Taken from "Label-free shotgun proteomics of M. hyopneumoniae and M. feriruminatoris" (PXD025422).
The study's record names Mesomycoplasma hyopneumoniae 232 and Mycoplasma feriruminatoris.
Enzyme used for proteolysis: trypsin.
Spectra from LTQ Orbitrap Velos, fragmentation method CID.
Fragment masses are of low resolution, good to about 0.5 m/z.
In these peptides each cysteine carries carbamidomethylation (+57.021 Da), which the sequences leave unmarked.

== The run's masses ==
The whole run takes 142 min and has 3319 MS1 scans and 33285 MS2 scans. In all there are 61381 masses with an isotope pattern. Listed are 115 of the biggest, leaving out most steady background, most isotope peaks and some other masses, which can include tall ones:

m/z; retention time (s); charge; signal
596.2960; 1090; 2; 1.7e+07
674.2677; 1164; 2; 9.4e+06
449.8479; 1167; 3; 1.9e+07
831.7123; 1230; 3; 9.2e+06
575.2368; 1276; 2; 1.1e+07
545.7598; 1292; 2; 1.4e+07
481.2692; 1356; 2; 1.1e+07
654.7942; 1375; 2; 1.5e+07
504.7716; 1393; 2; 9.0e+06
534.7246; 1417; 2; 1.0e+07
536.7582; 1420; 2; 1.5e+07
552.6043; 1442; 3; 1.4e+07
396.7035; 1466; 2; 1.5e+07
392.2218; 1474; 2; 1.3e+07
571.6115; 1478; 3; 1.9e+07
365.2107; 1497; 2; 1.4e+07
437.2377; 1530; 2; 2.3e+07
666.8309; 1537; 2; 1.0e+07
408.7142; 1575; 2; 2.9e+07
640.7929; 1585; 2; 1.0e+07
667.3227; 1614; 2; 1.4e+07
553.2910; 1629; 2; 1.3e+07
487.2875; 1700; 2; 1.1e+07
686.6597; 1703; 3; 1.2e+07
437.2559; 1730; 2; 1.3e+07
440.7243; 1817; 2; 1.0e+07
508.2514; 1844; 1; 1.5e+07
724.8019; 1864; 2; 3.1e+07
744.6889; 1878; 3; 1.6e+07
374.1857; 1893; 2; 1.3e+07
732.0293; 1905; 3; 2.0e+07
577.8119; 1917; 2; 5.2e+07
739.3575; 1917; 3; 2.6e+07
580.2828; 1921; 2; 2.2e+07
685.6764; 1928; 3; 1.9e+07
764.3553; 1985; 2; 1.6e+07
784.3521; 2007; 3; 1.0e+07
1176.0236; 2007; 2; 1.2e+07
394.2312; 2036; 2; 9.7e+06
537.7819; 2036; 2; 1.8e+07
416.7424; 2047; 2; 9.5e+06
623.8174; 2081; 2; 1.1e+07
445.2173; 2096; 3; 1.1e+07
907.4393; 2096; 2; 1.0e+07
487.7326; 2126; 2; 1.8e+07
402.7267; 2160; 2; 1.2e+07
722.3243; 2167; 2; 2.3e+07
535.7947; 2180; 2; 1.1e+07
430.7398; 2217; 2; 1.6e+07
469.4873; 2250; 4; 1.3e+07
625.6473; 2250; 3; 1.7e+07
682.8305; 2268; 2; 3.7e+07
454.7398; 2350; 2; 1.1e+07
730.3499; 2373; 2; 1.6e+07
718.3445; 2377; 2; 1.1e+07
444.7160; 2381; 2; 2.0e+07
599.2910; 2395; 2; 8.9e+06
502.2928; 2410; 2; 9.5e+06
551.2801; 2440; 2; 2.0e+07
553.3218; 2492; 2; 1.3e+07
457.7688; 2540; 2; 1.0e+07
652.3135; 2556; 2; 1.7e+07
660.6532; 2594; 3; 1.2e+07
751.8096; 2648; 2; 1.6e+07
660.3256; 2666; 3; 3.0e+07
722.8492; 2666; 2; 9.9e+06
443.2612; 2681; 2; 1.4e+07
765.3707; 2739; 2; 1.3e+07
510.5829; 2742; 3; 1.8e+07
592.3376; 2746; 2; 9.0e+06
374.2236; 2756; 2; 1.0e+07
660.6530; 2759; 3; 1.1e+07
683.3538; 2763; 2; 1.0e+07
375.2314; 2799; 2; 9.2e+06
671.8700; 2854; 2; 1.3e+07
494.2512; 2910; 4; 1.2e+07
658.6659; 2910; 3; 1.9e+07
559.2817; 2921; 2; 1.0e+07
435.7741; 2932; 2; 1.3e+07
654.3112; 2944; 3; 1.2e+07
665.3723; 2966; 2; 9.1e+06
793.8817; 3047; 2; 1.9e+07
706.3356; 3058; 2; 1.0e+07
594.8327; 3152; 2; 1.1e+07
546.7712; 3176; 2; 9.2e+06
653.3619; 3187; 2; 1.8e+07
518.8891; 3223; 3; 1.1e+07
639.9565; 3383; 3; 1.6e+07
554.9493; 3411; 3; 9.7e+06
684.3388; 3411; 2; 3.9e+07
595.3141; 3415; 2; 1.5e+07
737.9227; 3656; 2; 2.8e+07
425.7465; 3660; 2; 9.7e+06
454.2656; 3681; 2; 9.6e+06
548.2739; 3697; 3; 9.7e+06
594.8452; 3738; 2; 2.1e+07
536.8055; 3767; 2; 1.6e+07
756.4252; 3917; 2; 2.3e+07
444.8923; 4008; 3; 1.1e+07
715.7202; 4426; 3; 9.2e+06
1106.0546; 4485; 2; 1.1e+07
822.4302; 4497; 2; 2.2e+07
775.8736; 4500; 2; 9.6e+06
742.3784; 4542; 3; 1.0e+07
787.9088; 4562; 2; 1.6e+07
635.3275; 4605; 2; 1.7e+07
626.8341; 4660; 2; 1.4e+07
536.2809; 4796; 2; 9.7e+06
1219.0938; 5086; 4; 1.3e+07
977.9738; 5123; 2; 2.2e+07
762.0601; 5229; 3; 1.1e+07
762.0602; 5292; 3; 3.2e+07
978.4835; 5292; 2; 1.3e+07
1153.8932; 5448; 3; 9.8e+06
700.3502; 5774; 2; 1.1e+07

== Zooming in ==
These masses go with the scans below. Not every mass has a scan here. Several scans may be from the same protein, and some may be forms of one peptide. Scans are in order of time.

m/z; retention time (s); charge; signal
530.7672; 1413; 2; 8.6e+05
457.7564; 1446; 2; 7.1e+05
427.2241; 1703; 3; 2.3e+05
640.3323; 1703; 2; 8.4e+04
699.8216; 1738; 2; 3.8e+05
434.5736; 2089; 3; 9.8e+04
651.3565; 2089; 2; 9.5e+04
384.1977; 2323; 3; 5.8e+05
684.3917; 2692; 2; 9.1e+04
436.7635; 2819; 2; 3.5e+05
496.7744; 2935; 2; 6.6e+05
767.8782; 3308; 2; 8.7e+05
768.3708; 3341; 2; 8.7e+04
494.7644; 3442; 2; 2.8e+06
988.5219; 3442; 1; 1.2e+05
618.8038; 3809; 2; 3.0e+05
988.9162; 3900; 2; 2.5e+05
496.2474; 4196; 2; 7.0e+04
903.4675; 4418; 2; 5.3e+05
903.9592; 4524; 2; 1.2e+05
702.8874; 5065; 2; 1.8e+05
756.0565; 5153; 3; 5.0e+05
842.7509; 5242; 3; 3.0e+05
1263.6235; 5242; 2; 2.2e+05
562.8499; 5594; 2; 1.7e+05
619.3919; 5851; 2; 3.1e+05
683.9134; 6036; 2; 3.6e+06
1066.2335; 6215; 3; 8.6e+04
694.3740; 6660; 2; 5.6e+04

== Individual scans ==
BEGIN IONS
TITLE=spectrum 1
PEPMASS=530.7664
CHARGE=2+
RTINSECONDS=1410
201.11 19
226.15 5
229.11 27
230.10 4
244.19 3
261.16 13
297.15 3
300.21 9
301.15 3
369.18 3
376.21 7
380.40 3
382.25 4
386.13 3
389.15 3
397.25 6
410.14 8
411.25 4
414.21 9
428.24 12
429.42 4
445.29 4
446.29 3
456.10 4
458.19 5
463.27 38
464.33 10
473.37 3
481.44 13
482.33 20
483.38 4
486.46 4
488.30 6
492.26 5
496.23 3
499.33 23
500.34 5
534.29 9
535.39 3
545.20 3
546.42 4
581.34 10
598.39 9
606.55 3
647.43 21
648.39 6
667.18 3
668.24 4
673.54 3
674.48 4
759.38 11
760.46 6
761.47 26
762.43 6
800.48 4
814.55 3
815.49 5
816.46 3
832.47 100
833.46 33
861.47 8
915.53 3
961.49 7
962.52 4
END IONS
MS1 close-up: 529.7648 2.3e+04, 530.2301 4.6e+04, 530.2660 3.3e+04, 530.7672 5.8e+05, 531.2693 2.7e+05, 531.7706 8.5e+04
Interpretation: VEANIASDNK, secure, 99%
Fragment assignments:
- 261.16: y2
- 376.21: y3
- 463.27: y4
- 534.29: y5
- 647.43: y6
- 761.47: y7
- 832.47: y8
- 961.49: y9
- 481.44: y9++
- 229.11: b2
- 300.21: b3
- 414.21: b4
- 598.39: b6
- 800.48: b8
- 244.19: y2-NH3
- 445.29: y4-H2O
- 815.49: y8-NH3
- 397.25: b4-NH3
- 581.34: b6-NH3
- 201.11: a2
- 499.33: a5
- 464.33: y4 iso1
- 535.39: y5 iso1
- 648.39: y6 iso1
- 762.43: y7 iso1
- 816.46: y8-NH3 iso1
- 833.46: y8 iso1
- 962.52: y9 iso1

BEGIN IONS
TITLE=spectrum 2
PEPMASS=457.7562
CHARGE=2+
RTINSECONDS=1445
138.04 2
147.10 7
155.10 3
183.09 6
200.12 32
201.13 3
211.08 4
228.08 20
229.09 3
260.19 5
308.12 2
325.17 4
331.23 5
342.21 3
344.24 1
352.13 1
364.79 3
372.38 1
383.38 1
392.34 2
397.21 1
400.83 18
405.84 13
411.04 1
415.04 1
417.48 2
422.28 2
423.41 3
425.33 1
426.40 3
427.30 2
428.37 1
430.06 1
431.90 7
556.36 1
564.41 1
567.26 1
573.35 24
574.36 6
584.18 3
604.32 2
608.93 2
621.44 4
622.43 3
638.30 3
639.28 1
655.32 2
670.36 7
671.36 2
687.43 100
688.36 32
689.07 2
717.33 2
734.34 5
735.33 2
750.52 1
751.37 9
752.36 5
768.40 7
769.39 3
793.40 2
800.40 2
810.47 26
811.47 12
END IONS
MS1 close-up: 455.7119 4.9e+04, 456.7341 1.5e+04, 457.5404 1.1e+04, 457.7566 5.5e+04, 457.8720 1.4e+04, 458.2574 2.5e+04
Interpretation: NLNNQAIK, secure, 99%
Fragment assignments:
- 147.10: y1
- 260.19: y2
- 331.23: y3
- 573.35: y5
- 687.43: y6
- 400.83: y7++
- 228.08: b2
- 342.21: b3
- 584.18: b5
- 655.32: b6
- 768.40: b7
- 670.36: y6-NH3
- 211.08: b2-NH3
- 325.17: b3-NH3
- 638.30: b6-NH3
- 751.37: b7-NH3
- 200.12: a2
- 574.36: y5 iso1
- 639.28: b6-NH3 iso1
- 671.36: y6-NH3 iso1
- 688.36: y6 iso1
- 752.36: b7-NH3 iso1
- 769.39: b7 iso1

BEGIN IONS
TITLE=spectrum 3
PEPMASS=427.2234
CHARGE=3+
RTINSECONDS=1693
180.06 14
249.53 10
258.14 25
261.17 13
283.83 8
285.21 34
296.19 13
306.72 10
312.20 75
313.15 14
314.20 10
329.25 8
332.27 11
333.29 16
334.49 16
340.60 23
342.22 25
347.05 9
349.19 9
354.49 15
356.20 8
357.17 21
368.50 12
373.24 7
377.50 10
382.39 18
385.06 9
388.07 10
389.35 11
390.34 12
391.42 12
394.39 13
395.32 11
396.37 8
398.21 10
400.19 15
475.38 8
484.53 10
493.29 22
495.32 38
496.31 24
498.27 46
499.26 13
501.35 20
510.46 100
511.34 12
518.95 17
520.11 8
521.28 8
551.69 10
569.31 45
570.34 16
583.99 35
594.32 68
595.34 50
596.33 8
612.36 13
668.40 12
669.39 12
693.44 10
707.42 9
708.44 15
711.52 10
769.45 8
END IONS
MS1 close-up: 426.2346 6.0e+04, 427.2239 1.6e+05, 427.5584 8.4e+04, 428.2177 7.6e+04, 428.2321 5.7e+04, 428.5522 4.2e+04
Interpretation: IM(ox)HLTVAADHR, secure, 99%
Fragment assignments:
- 312.20: y2
- 498.27: y4
- 569.31: y5
- 285.21: y5++
- 668.40: y6
- 769.45: y7
- 510.46: y9++
- 583.99: y10++
- 261.17: b2
- 398.21: b3
- 612.36: b5
- 306.72: b5++
- 711.52: b6
- 356.20: b6++
- 493.29: b4-H2O
- 499.26: y4 iso1
- 570.34: y5 iso1

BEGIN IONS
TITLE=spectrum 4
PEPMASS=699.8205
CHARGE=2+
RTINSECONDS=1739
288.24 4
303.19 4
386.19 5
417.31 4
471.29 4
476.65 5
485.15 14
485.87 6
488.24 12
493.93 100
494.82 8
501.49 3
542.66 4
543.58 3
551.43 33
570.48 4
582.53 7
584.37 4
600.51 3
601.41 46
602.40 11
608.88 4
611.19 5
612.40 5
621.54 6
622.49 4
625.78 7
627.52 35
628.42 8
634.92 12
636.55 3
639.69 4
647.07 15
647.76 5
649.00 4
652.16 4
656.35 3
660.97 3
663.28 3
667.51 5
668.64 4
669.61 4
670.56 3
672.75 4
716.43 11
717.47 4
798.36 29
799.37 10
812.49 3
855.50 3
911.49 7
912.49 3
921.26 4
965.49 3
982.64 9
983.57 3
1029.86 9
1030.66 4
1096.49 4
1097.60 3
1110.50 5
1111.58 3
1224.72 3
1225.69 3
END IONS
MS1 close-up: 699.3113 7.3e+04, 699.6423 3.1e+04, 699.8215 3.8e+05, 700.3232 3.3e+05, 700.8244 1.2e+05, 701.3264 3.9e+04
Interpretation: (pyro)-QADDNRDLANQR, secure, 99%
Fragment assignments:
- 303.19: y2
- 417.31: y3
- 488.24: y4
- 601.41: y5
- 716.43: y6
- 493.93: y8++
- 551.43: y9++
- 608.88: y10++
- 798.36: b7
- 911.49: b8
- 982.64: b9
- 1096.49: b10
- 1224.72: b11
- 471.29: y4-NH3
- 584.37: y5-NH3
- 855.50: y7-NH3
- 965.49: b9-NH3
- 602.40: y5 iso1
- 717.47: y6 iso1
- 799.37: b7 iso1
- 912.49: b8 iso1
- 983.57: b9 iso1
- 1097.60: b10 iso1
- 1225.69: b11 iso1

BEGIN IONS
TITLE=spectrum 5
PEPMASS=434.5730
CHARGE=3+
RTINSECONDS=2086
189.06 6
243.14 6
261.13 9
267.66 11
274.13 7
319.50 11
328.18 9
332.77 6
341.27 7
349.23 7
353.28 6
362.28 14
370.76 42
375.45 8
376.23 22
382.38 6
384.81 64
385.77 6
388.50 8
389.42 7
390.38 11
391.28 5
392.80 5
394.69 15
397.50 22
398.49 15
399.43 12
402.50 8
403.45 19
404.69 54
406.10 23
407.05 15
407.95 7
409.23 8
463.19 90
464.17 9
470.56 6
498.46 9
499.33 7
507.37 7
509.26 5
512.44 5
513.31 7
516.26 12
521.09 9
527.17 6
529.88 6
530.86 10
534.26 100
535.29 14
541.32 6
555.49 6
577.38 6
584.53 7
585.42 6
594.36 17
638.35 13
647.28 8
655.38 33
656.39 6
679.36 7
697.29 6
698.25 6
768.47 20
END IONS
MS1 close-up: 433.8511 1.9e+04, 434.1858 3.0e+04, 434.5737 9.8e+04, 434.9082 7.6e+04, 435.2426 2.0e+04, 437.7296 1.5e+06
Against scan 1, the neutral mass is about 241.18 Da heavier. Shared peaks include scan 1's y2, y3, y4, y5 and y6. Shifted by that mass: scan 1's b3 to 541.32 (b5 here), b4 to 655.38 (b6 here).
Interpretation: IKVEANIASDNK, secure, 99%
Fragment assignments:
- 261.13: y2
- 376.23: y3
- 463.19: y4
- 534.26: y5
- 267.66: y5++
- 647.28: y6
- 530.86: y10++
- 341.27: b3
- 541.32: b5
- 655.38: b6
- 328.18: b6++
- 768.47: b7
- 384.81: b7++
- 243.14: y2-H2O
- 516.26: y5-H2O
- 638.35: b6-NH3
- 464.17: y4 iso1
- 535.29: y5 iso1
- 656.39: b6 iso1

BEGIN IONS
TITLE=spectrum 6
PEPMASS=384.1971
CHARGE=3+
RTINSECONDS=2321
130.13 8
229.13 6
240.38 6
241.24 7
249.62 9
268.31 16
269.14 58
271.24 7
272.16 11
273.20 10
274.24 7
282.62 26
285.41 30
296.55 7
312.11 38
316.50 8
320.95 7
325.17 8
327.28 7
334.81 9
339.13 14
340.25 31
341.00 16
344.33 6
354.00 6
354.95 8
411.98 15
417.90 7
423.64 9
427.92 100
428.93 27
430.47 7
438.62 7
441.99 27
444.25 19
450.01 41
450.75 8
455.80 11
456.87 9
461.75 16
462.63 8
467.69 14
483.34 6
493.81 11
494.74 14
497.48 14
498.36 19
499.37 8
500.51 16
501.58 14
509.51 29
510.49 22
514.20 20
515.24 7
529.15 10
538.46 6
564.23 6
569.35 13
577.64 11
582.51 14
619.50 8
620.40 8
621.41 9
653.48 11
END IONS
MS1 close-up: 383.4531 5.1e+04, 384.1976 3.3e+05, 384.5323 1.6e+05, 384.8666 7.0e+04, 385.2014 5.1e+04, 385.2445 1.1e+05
Against scan 3, the neutral mass is about 129.08 Da lighter. Shared peaks include scan 3's y2, y4, y5 and y5++. Moved by the same mass: that scan's b3 to 269.14 (b2 here), b5 to 483.34 (b4 here), b6 to 582.51 (b5 here).
Interpretation: MHLTVAADHR, secure, 98%
Fragment assignments:
- 312.11: y2
- 498.36: y4
- 569.35: y5
- 285.41: y5++
- 441.99: y8++
- 269.14: b2
- 483.34: b4
- 582.51: b5
- 653.48: b6
- 327.28: b6++
- 241.24: a2
- 499.37: y4 iso1

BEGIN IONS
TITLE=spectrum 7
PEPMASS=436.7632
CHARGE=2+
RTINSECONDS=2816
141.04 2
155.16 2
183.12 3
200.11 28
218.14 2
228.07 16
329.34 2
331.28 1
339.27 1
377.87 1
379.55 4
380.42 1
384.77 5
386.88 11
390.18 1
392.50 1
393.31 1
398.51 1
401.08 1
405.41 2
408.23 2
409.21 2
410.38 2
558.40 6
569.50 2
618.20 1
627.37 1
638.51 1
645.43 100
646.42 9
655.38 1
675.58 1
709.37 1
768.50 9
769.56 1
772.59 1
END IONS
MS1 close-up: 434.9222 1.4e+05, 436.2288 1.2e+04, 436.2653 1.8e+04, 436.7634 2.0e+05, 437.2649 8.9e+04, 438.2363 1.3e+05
Interpretation: NISNIIAK, secure, 98%
Fragment assignments:
- 558.40: y5
- 645.43: y6
- 379.55: y7++
- 228.07: b2
- 200.11: a2 or y2-H2O
- 646.42: y6 iso1

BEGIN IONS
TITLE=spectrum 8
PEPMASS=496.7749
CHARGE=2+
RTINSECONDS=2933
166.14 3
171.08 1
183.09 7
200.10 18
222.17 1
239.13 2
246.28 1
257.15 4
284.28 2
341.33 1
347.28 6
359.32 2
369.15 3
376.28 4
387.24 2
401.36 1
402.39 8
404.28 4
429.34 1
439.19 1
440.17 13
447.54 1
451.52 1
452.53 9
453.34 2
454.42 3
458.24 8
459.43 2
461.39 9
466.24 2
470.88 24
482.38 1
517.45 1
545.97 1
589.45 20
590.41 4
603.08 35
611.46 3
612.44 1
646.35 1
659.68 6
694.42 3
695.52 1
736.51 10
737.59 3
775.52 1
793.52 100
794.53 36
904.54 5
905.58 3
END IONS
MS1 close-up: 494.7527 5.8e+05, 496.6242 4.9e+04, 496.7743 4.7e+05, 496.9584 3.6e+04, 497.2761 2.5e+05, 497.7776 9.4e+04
Interpretation: AQGFIETVK, secure, 99%
Fragment assignments:
- 246.28: y2
- 347.28: y3
- 589.45: y5
- 736.51: y6
- 793.52: y7
- 461.39: y8++
- 200.10: b2
- 257.15: b3
- 404.28: b4
- 646.35: b6
- 458.24: y4-H2O
- 904.54: y8-NH3
- 452.53: y8-H2O++
- 183.09: b2-NH3
- 239.13: b3-H2O
- 376.28: a4
- 459.43: y4-H2O iso1
- 590.41: y5 iso1
- 737.59: y6 iso1
- 794.53: y7 iso1
- 905.58: y8-NH3 iso1

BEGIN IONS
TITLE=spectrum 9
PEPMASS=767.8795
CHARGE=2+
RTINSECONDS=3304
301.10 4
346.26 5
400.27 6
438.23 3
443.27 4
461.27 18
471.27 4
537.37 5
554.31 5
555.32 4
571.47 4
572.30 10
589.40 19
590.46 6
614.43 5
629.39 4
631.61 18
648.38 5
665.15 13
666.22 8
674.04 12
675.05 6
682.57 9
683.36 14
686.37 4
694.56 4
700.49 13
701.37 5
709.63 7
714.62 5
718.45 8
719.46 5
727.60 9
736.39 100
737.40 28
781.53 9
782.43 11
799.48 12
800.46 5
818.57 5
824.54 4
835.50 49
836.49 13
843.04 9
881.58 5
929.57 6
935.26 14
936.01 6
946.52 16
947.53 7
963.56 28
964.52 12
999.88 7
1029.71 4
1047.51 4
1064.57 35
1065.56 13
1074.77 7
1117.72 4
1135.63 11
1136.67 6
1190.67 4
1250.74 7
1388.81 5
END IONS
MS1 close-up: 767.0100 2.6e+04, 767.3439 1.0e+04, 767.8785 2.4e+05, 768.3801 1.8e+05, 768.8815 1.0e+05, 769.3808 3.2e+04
Interpretation: VANDATQVFQDAQK, secure, 99%
Fragment assignments:
- 346.26: y3
- 461.27: y4
- 589.40: y5
- 736.39: y6
- 835.50: y7
- 963.56: y8
- 1064.57: y9
- 1135.63: y10
- 1250.74: y11
- 400.27: b4
- 471.27: b5
- 572.30: b6
- 700.49: b7
- 799.48: b8
- 946.52: b9
- 1388.81: b13
- 1047.51: y9-NH3
- 1117.72: y10-H2O
- 674.04: y12-H2O++
- 554.31: b6-H2O
- 683.36: b7-NH3
- 781.53: b8-H2O
- 782.43: b8-NH3
- 929.57: b9-NH3
- 590.46: y5 iso1
- 701.37: b7 iso1
- 737.40: y6 iso1
- 800.46: b8 iso1
- 836.49: y7 iso1
- 947.53: b9 iso1
- 964.52: y8 iso1
- 1065.56: y9 iso1
- 1136.67: y10 iso1

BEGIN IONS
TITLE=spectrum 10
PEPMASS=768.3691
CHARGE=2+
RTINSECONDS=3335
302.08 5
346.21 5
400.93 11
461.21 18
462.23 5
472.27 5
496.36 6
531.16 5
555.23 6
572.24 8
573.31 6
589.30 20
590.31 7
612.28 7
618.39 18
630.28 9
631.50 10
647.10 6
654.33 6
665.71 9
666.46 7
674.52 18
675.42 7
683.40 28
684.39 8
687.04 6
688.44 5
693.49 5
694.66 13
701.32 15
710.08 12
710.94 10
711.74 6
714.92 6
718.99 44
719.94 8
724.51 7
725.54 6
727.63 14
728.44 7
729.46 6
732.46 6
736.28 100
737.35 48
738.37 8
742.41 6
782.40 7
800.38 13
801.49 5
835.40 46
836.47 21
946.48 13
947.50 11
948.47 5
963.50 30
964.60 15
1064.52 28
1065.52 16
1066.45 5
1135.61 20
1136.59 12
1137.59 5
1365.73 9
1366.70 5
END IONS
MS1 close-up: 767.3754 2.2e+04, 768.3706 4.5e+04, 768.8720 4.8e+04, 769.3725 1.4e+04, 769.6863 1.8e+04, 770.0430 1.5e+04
Relative to scan 9, this peptide measures about 0.98 Da heavier. Recurring here: scan 9's y3, y4, y5, y6, y7, y8, y9 and y10.
Interpretation: VAN(deam)DATQVFQDAQK, probable, 95%
Fragment assignments:
- 346.21: y3
- 461.21: y4
- 589.30: y5
- 736.28: y6
- 835.40: y7
- 963.50: y8
- 1064.52: y9
- 1135.61: y10
- 1365.73: y12
- 718.99: y13++
- 472.27: b5
- 573.31: b6
- 701.32: b7
- 800.38: b8
- 947.50: b9
- 572.24: y5-NH3
- 946.48: y8-NH3
- 674.52: y12-H2O++
- 710.08: y13-H2O++
- 555.23: b6-H2O
- 782.40: b8-H2O
- 683.40: y12++ or b7-H2O
- 462.23: y4 iso1
- 590.31: y5 iso1
- 737.35: y6 iso1
- 801.49: b8 iso1
- 836.47: y7 iso1
- 948.47: b9 iso1
- 964.60: y8 iso1
- 1065.52: y9 iso1
- 1136.59: y10 iso1
- 1366.70: y12 iso1

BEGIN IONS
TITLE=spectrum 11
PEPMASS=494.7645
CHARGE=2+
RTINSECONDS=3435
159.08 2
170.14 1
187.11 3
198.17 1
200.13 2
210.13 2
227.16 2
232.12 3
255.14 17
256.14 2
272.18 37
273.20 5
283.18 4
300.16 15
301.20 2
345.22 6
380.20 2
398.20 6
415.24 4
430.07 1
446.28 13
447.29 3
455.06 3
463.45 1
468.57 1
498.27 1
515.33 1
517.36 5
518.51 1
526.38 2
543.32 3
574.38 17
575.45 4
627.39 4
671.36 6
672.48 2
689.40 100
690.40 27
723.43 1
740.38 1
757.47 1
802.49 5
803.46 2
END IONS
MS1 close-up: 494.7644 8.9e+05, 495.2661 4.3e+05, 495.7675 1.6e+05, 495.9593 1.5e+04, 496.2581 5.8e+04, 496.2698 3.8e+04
Interpretation: WIDGATIGR, secure, 99%
Fragment assignments:
- 232.12: y2
- 345.22: y3
- 446.28: y4
- 517.36: y5
- 574.38: y6
- 689.40: y7
- 802.49: y8
- 300.16: b2
- 415.24: b3
- 543.32: b5
- 757.47: b7
- 671.36: y7-H2O
- 283.18: b2-NH3
- 398.20: b3-NH3
- 272.18: a2
- 447.29: y4 iso1
- 518.51: y5 iso1
- 575.45: y6 iso1
- 672.48: y7-H2O iso1
- 690.40: y7 iso1
- 803.46: y8 iso1

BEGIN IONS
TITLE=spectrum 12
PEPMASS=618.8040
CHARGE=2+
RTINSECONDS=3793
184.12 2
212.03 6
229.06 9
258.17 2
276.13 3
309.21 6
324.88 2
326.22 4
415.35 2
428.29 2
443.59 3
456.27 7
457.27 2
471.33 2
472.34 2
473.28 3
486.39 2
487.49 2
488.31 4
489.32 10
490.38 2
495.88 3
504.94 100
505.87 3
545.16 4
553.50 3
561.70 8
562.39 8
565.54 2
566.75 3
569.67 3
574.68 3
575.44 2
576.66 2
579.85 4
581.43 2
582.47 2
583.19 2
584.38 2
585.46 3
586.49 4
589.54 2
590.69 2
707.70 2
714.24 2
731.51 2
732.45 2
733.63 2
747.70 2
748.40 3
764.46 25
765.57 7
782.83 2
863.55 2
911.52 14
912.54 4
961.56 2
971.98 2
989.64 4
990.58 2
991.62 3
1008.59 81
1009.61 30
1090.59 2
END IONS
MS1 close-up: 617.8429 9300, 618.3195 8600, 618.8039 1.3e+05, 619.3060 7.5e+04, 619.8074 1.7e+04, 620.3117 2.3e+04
Interpretation: NNPFFQNVEK, secure, 98%
Fragment assignments:
- 276.13: y2
- 489.32: y4
- 764.46: y6
- 911.52: y7
- 1008.59: y8
- 504.94: y8++
- 561.70: y9++
- 229.06: b2
- 326.22: b3
- 473.28: b4
- 748.40: b6
- 961.56: b8
- 1090.59: b9
- 258.17: y2-H2O
- 471.33: y4-H2O
- 991.62: y8-NH3
- 212.03: b2-NH3
- 490.38: y4 iso1
- 765.57: y6 iso1
- 912.54: y7 iso1
- 1009.61: y8 iso1

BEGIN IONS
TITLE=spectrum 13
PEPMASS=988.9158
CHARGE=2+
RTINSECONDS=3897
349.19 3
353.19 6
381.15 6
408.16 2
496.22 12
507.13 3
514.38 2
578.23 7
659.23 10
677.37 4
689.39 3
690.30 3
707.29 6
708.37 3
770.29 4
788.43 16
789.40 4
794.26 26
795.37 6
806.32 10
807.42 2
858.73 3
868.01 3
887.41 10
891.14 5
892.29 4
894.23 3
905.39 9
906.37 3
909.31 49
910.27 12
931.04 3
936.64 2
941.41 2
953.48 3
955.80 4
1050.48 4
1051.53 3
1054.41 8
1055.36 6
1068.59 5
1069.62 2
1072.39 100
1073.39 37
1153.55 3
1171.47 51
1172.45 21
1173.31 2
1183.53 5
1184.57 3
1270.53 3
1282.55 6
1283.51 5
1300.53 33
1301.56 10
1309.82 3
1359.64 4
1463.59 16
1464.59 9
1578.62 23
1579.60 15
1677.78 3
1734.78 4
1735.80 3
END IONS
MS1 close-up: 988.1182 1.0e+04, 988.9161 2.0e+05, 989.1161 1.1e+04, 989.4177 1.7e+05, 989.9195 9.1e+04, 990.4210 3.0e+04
Interpretation: ELGVDYEVYDSENDSDK, secure, 99%
Fragment assignments:
- 349.19: y3
- 578.23: y5
- 707.29: y6
- 794.26: y7
- 909.31: y8
- 1072.39: y9
- 1171.47: y10
- 1300.53: y11
- 1463.59: y12
- 1578.62: y13
- 1677.78: y14
- 1734.78: y15
- 868.01: y15++
- 514.38: b5
- 677.37: b6
- 806.32: b7
- 905.39: b8
- 1068.59: b9
- 1183.53: b10
- 1270.53: b11
- 1054.41: y9-H2O
- 1153.55: y10-H2O
- 1282.55: y11-H2O
- 381.15: b4-H2O
- 496.22: b5-H2O
- 659.23: b6-H2O
- 788.43: b7-H2O
- 887.41: b8-H2O
- 1050.48: b9-H2O
- 708.37: y6 iso1
- 789.40: b7-H2O iso1
- 795.37: y7 iso1
- 807.42: b7 iso1
- 906.37: b8 iso1
- 910.27: y8 iso1
- 1051.53: b9-H2O iso1
- 1069.62: b9 iso1
- 1073.39: y9 iso1
- 1172.45: y10 iso1
- 1184.57: b10 iso1
- 1301.56: y11 iso1
- 1464.59: y12 iso1
- 1579.60: y13 iso1
- 1735.80: y15 iso1

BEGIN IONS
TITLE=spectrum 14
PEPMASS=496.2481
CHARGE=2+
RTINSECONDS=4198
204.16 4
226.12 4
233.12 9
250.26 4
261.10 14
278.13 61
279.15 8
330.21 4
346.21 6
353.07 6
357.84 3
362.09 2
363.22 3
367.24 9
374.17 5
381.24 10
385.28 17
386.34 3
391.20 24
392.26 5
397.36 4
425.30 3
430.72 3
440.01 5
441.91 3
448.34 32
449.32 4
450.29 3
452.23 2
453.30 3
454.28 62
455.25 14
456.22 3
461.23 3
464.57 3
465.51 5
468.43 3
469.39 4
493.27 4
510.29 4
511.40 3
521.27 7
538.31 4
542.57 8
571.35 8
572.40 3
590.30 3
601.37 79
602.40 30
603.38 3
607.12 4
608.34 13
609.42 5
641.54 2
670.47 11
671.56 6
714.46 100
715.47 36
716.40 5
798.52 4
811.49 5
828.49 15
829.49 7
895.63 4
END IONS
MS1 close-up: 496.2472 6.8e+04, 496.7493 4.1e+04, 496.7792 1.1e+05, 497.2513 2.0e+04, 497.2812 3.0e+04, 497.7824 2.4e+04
Interpretation: YNLFSYGK, secure, 99%
Fragment assignments:
- 204.16: y2
- 367.24: y3
- 454.28: y4
- 601.37: y5
- 714.46: y6
- 828.49: y7
- 278.13: b2
- 391.20: b3
- 538.31: b4
- 811.49: y7-NH3
- 261.10: b2-NH3
- 374.17: b3-NH3
- 521.27: b4-NH3
- 608.34: b5-NH3
- 363.22: a3
- 510.29: a4
- 392.26: b3 iso1
- 455.25: y4 iso1
- 602.40: y5 iso1
- 609.42: b5-NH3 iso1
- 715.47: y6 iso1
- 829.49: y7 iso1

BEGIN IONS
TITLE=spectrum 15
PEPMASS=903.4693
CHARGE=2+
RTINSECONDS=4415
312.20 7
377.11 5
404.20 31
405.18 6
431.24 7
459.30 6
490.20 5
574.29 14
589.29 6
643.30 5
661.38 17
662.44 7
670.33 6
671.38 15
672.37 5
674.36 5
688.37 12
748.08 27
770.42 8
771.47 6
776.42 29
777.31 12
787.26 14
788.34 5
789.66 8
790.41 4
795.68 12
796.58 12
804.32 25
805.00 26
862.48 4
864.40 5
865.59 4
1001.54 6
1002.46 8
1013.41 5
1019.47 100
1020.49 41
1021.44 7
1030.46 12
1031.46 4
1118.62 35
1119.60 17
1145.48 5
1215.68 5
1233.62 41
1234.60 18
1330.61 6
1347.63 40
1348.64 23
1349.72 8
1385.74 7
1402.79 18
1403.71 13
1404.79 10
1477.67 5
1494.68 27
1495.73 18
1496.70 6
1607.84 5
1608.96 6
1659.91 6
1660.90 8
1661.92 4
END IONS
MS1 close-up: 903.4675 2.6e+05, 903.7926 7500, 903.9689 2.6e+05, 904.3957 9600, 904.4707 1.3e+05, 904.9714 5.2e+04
Interpretation: VVIFNDVNEDSGISAVK, secure, 99%
Fragment assignments:
- 404.20: y4
- 574.29: y6
- 661.38: y7
- 776.42: y8
- 1019.47: y10
- 1118.62: y11
- 1233.62: y12
- 1347.63: y13
- 674.36: y13++
- 1494.68: y14
- 748.08: y14++
- 1607.84: y15
- 804.32: y15++
- 312.20: b3
- 459.30: b4
- 688.37: b6
- 787.26: b7
- 1030.46: b9
- 1145.48: b10
- 1402.79: b13
- 1659.91: b16
- 643.30: y7-H2O
- 1001.54: y10-H2O
- 1330.61: y13-NH3
- 1477.67: y14-NH3
- 670.33: b6-H2O
- 671.38: b6-NH3
- 770.42: b7-NH3
- 1013.41: b9-NH3
- 1385.74: b13-NH3
- 431.24: a4
- 405.18: y4 iso1
- 662.44: y7 iso1
- 672.37: b6-NH3 iso1
- 777.31: y8 iso1
- 788.34: b7 iso1
- 1020.49: y10 iso1
- 1031.46: b9 iso1
- 1119.60: y11 iso1
- 1234.60: y12 iso1
- 1348.64: y13 iso1
- 1403.71: b13 iso1
- 1495.73: y14 iso1
- 1608.96: y15 iso1

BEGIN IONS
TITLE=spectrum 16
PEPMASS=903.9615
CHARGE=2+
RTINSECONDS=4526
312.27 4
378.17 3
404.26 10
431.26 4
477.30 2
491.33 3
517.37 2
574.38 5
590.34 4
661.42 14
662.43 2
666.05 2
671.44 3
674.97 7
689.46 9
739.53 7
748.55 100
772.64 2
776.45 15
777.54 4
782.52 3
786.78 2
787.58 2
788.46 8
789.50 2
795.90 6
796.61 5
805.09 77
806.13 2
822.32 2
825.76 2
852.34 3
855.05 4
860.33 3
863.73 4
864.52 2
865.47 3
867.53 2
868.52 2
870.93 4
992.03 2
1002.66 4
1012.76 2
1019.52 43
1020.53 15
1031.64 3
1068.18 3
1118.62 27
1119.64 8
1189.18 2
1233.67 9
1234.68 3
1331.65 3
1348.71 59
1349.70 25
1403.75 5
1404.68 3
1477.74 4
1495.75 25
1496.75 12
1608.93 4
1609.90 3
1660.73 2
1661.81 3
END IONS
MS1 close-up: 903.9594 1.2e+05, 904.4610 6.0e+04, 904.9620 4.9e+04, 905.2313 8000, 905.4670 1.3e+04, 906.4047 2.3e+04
Against scan 15, the neutral mass is about 0.98 Da heavier. Shared peaks include scan 15's b3, y4, y7, y8, y10, y11, y12 and y14++.
Interpretation: VVIFN(deam)DVNEDSGISAVK, favoured, 80%; or VVIFNDVN(deam)EDSGISAVK, outside chance, 10%
Fragment assignments (first sequence):
- 404.26: y4
- 517.37: y5
- 661.42: y7
- 776.45: y8
- 1019.52: y10
- 1118.62: y11
- 1233.67: y12
- 1348.71: y13
- 674.97: y13++
- 1495.75: y14
- 748.55: y14++
- 1608.93: y15
- 805.09: y15++
- 312.27: b3
- 689.46: b6
- 788.46: b7
- 1031.64: b9
- 1403.75: b13
- 1660.73: b16
- 1331.65: y13-NH3
- 1477.74: y14-H2O
- 671.44: b6-H2O
- 431.26: a4
- 662.43: y7 iso1
- 777.54: y8 iso1
- 789.50: b7 iso1
- 1020.53: y10 iso1
- 1119.64: y11 iso1
- 1234.68: y12 iso1
- 1349.70: y13 iso1
- 1404.68: b13 iso1
- 1496.75: y14 iso1
- 1609.90: y15 iso1

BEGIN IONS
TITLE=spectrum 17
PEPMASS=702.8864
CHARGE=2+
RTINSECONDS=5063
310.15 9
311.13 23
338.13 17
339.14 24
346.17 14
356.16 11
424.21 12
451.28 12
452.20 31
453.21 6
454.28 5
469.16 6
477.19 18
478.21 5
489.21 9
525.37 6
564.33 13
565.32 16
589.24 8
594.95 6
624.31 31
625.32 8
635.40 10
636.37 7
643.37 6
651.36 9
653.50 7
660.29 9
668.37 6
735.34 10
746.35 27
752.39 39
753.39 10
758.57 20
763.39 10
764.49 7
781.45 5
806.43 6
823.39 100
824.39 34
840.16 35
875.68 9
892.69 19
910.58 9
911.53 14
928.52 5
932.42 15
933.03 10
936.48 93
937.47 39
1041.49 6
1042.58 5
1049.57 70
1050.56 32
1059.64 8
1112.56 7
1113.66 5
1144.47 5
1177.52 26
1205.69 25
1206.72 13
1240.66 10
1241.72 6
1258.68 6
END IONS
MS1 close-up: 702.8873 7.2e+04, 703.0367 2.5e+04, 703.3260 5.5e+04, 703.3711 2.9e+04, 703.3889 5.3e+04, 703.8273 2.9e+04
Interpretation: QAGVILAQFMAQK, secure, 99%
Fragment assignments:
- 346.17: y3
- 477.19: y4
- 624.31: y5
- 752.39: y6
- 823.39: y7
- 936.48: y8
- 1049.57: y9
- 525.37: y9++
- 1205.69: y11
- 356.16: b4
- 653.50: b7
- 781.45: b8
- 928.52: b9
- 1059.64: b10
- 1258.68: b12
- 735.34: y6-NH3
- 806.43: y7-NH3
- 338.13: b4-H2O
- 339.14: b4-NH3
- 451.28: b5-H2O
- 452.20: b5-NH3
- 564.33: b6-H2O
- 565.32: b6-NH3
- 635.40: b7-H2O
- 763.39: b8-H2O
- 910.58: b9-H2O
- 911.53: b9-NH3
- 1041.49: b10-H2O
- 1112.56: b11-H2O
- 1240.66: b12-H2O
- 453.21: b5-NH3 iso1
- 478.21: y4 iso1
- 625.32: y5 iso1
- 753.39: y6 iso1
- 824.39: y7 iso1
- 937.47: y8 iso1
- 1050.56: y9 iso1
- 1206.72: y11 iso1

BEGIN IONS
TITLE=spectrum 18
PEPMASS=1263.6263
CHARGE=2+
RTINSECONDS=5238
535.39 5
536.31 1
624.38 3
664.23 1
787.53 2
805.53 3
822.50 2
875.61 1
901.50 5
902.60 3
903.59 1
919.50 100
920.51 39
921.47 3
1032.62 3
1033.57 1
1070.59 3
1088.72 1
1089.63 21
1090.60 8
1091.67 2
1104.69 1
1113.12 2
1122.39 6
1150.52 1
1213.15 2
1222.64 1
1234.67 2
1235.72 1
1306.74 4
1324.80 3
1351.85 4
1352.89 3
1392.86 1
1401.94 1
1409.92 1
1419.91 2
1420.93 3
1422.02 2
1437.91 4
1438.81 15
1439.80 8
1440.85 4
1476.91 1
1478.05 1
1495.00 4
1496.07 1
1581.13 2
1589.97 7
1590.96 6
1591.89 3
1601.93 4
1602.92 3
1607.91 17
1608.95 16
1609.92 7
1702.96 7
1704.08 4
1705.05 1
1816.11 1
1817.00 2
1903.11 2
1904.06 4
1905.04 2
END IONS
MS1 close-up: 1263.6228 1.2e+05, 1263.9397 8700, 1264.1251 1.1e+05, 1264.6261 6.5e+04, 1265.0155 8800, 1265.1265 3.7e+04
Interpretation: IGLPQDSLTYSVYGIPGTESGESR, secure, 99%
Fragment assignments:
- 535.39: y5
- 822.50: y8
- 919.50: y9
- 1032.62: y10
- 1089.63: y11
- 1351.85: y13
- 1438.81: y14
- 1601.93: y15
- 1702.96: y16
- 1903.11: y18
- 1122.39: y21++
- 624.38: b6
- 1088.72: b10
- 1437.91: b13
- 1495.00: b14
- 1607.91: b15
- 805.53: y8-NH3
- 901.50: y9-H2O
- 1234.67: y12-H2O
- 1070.59: b10-H2O
- 1419.91: b13-H2O
- 1476.91: b14-H2O
- 1589.97: b15-H2O
- 536.31: y5 iso1
- 920.51: y9 iso1
- 1033.57: y10 iso1
- 1090.60: y11 iso1
- 1352.89: y13 iso1
- 1439.80: y14 iso1
- 1478.05: b14-H2O iso1
- 1496.07: b14 iso1
- 1602.92: y15 iso1
- 1608.95: b15 iso1
- 1704.08: y16 iso1

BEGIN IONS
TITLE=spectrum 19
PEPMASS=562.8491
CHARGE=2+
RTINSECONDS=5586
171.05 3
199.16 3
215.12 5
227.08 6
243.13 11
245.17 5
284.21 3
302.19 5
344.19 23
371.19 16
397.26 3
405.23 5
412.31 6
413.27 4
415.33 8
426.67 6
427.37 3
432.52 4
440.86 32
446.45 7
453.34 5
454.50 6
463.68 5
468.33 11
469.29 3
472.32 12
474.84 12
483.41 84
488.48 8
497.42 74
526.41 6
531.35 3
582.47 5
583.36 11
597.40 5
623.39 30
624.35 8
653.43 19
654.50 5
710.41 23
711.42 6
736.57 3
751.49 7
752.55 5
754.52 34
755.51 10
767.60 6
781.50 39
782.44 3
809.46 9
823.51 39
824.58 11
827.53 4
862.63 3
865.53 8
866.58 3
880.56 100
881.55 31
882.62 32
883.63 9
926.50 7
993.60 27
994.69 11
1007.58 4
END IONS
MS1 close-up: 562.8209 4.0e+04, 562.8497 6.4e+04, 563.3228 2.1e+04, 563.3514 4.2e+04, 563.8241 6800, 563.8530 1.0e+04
Interpretation: LEKPEILGIL, secure, 99%
Fragment assignments:
- 245.17: y2
- 302.19: y3
- 415.33: y4
- 754.52: y7
- 882.62: y8
- 243.13: b2
- 371.19: b3
- 468.33: b4
- 597.40: b5
- 710.41: b6
- 823.51: b7
- 880.56: b8
- 440.86: b8++
- 993.60: b9
- 284.21: y3-H2O
- 397.26: y4-H2O
- 736.57: y7-H2O
- 865.53: y8-NH3
- 862.63: b8-H2O
- 215.12: a2
- 497.42: b9++ or y9-H2O++
- 469.29: b4 iso1
- 711.42: b6 iso1
- 755.51: y7 iso1
- 824.58: b7 iso1
- 866.58: y8-NH3 iso1
- 881.55: b8 iso1
- 883.63: y8 iso1
- 994.69: b9 iso1

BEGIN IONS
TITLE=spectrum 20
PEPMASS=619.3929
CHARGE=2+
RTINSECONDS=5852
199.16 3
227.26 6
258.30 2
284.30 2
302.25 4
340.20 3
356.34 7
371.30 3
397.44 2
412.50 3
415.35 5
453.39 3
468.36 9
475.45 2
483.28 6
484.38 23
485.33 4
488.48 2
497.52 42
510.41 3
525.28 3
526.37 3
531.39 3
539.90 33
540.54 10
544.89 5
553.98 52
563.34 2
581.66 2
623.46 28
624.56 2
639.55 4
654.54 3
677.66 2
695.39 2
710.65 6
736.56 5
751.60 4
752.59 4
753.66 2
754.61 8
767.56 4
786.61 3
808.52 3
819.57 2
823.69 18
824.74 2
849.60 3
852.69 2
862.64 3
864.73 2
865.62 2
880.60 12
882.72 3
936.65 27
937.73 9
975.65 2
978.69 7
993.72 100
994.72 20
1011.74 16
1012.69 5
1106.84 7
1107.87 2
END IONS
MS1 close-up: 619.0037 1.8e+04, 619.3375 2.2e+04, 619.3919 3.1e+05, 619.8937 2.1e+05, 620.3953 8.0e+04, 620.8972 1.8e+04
Against scan 19, the neutral mass is about 113.09 Da heavier. Shared peaks include that scan's y3, y4, y7 and y8. Moved by the same mass: that scan's b2 to 356.34 (b3 here), b3 to 484.38 (b4 here), b5 to 710.65 (b6 here), b6 to 823.69 (b7 here), b7 to 936.65 (b8 here).
Interpretation: LLEKPEILGIL, secure, 99%
Fragment assignments:
- 302.25: y3
- 415.35: y4
- 754.61: y7
- 882.72: y8
- 1011.74: y9
- 356.34: b3
- 484.38: b4
- 710.65: b6
- 823.69: b7
- 936.65: b8
- 993.72: b9
- 284.30: y3-H2O
- 397.44: y4-H2O
- 639.55: y6-H2O
- 736.56: y7-H2O
- 864.73: y8-H2O
- 865.62: y8-NH3
- 975.65: b9-H2O
- 497.52: b9++ or y9-H2O++
- 553.98: b10++ or y10-H2O++
- 485.33: b4 iso1
- 824.74: b7 iso1
- 937.73: b8 iso1
- 1012.69: y9 iso1

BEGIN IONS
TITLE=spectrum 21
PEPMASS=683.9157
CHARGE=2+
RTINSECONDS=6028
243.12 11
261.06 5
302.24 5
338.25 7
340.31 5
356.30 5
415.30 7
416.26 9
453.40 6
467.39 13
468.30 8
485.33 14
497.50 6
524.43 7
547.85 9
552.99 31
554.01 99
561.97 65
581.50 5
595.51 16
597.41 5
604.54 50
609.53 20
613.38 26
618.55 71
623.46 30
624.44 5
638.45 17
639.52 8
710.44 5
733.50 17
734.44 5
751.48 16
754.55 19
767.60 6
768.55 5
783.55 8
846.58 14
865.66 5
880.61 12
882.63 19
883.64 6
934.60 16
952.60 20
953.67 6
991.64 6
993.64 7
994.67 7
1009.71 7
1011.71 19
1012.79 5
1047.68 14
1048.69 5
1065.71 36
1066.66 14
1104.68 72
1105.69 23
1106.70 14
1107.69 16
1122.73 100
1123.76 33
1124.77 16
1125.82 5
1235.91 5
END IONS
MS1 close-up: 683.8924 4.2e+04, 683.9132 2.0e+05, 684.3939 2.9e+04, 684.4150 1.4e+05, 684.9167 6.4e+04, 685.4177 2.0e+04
Against scan 20, the neutral mass is about 129.05 Da heavier. The peaks in common include that scan's y3, y4, y7, y8 and y9. Shifted by that mass: that scan's b3 to 485.33 (b4 here), b4 to 613.38 (b5 here), b7 to 952.60 (b8 here), b8 to 1065.71 (b9 here), b9 to 1122.73 (b10 here).
Interpretation: ELLEKPEILGIL, secure, 99%
Fragment assignments:
- 302.24: y3
- 415.30: y4
- 754.55: y7
- 882.63: y8
- 1011.71: y9
- 1124.77: y10
- 243.12: b2
- 356.30: b3
- 485.33: b4
- 613.38: b5
- 710.44: b6
- 952.60: b8
- 1065.71: b9
- 1122.73: b10
- 561.97: b10++
- 1235.91: b11
- 618.55: b11++
- 865.66: y8-NH3
- 993.64: y9-H2O
- 994.67: y9-NH3
- 1107.69: y10-NH3
- 338.25: b3-H2O
- 467.39: b4-H2O
- 595.51: b5-H2O
- 934.60: b8-H2O
- 1047.68: b9-H2O
- 1104.68: b10-H2O
- 883.64: y8 iso1
- 953.67: b8 iso1
- 1012.79: y9 iso1
- 1066.66: b9 iso1
- 1123.76: b10 iso1
- 1125.82: y10 iso1

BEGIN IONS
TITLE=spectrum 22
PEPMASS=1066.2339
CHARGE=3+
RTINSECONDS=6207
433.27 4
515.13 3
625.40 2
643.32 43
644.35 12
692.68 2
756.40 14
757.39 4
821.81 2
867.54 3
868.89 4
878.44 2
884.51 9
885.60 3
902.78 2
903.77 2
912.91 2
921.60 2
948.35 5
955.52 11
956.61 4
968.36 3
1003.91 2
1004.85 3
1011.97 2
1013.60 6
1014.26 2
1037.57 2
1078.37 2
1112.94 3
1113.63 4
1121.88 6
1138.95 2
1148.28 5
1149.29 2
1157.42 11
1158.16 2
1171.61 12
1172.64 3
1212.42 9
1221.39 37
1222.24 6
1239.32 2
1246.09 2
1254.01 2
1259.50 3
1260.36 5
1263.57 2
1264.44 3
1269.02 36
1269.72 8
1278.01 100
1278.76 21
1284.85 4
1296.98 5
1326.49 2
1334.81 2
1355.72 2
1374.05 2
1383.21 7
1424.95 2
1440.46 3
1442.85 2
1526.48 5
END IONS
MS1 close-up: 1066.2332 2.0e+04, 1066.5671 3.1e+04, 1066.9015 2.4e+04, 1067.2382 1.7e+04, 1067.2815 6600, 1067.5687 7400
Interpretation: RPLLVFGTNDEAALGSISALESAQIPLGGGDK, probable, 90%
Fragment assignments:
- 433.27: y5
- 643.32: y7
- 756.40: y8
- 955.52: y10
- 1171.61: y12
- 1355.72: y14
- 1442.85: y15
- 1113.63: b10
- 921.60: b18++
- 1013.60: b20++
- 1221.39: b24++
- 1278.01: b25++
- 625.40: y7-H2O
- 1212.42: b24-H2O++
- 884.51: y9 or b8
- 1157.42: y24++ or b23++
- 1269.02: b25-H2O++ or b25-NH3++
- 644.35: y7 iso1
- 757.39: y8 iso1
- 956.61: y10 iso1
- 1172.64: y12 iso1

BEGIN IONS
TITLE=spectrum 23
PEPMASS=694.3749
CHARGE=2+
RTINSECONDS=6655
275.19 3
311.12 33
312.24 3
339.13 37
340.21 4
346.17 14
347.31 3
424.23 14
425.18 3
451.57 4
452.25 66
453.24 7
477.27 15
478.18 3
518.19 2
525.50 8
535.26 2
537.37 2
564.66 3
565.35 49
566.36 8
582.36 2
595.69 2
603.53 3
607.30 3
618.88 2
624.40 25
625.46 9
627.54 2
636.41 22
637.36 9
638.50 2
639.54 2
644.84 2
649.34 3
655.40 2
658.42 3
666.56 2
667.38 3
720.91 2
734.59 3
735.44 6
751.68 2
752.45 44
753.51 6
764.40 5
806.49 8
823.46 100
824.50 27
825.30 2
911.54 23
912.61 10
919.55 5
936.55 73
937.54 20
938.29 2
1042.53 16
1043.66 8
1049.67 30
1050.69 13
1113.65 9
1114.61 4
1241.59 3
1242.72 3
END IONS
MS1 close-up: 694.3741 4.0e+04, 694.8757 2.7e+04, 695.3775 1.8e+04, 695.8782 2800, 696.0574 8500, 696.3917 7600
Compared with scan 17, the neutral mass is about 17.02 Da lighter. Shared peaks include that scan's y3, y4, y5, y6, y7, y8, y9 and y9++. Shifted by that mass: scan 17's b4 to 339.13, b7 to 636.41, b8 to 764.40, b9 to 911.54, b10 to 1042.53.
Interpretation: (pyro)-QAGVILAQFMAQK, secure, 99%
Fragment assignments:
- 275.19: y2
- 346.17: y3
- 477.27: y4
- 624.40: y5
- 752.45: y6
- 823.46: y7
- 936.55: y8
- 1049.67: y9
- 525.50: y9++
- 603.53: y11++
- 339.13: b4
- 452.25: b5
- 565.35: b6
- 636.41: b7
- 764.40: b8
- 911.54: b9
- 1042.53: b10
- 1113.65: b11
- 1241.59: b12
- 607.30: y5-NH3
- 735.44: y6-NH3
- 806.49: y7-NH3
- 919.55: y8-NH3
- 311.12: a4
- 424.23: a5
- 453.24: b5 iso1
- 478.18: y4 iso1
- 566.36: b6 iso1
- 625.46: y5 iso1
- 637.36: b7 iso1
- 753.51: y6 iso1
- 824.50: y7 iso1
- 912.61: b9 iso1
- 937.54: y8 iso1
- 1043.66: b10 iso1
- 1050.69: y9 iso1
- 1114.61: b11 iso1
- 1242.72: b12 iso1

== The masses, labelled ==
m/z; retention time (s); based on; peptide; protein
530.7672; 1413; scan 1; VEANIASDNK; mhp145
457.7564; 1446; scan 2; NLNNQAIK; mhp145
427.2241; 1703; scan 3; IM(ox)HLTVAADHR; aceF
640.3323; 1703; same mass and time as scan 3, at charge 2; IM(ox)HLTVAADHR; aceF
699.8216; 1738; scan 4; (pyro)-QADDNRDLANQR; mhp145
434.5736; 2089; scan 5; IKVEANIASDNK; mhp145
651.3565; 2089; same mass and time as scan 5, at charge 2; IKVEANIASDNK; mhp145
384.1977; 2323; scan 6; MHLTVAADHR; aceF
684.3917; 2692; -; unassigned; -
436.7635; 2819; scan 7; NISNIIAK; mhp145
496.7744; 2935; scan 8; AQGFIETVK; mhp145
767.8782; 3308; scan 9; VANDATQVFQDAQK; mhp145
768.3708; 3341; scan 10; VAN(deam)DATQVFQDAQK; mhp145
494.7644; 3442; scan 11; WIDGATIGR; aceF
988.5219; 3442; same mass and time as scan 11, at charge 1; WIDGATIGR; aceF
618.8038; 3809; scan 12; NNPFFQNVEK; mhp145
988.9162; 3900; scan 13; ELGVDYEVYDSENDSDK; mhp145
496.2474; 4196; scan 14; YNLFSYGK; mhp145
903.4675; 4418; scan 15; VVIFNDVNEDSGISAVK; mhp145
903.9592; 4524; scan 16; VVIFN(deam)DVNEDSGISAVK (site uncertain); mhp145
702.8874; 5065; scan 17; QAGVILAQFMAQK; mhp145
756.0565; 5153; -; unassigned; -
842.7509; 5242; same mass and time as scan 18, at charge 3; IGLPQDSLTYSVYGIPGTESGESR; mhp145
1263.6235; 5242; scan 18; IGLPQDSLTYSVYGIPGTESGESR; mhp145
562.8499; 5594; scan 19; LEKPEILGIL; aceF
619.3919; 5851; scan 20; LLEKPEILGIL; aceF
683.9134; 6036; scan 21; ELLEKPEILGIL; aceF
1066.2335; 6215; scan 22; RPLLVFGTNDEAALGSISALESAQIPLGGGDK; mhp145
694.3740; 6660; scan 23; (pyro)-QAGVILAQFMAQK; mhp145

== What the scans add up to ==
- Scans 1, 2, 4, 5, 7, 8, 9, 10, 12, 13, 14, 15, 16, 17, 18, 22 and 23: 14 peptides of D-ribose-binding protein mutant (mhp145, Q601Q6, Mesomycoplasma hyopneumoniae). These scans cover residues 50-59, 67-83, 87-94, 98-114, 140-213 and 228-285 of its 401 residues.
- Scans 3, 6, 11, 19, 20 and 21: 6 peptides of Dihydrolipoamide acetyltransferase (aceF, Q600F2, Mesomycoplasma hyopneumoniae). These scans cover residues 269-288 and 295-306 of its 306 residues.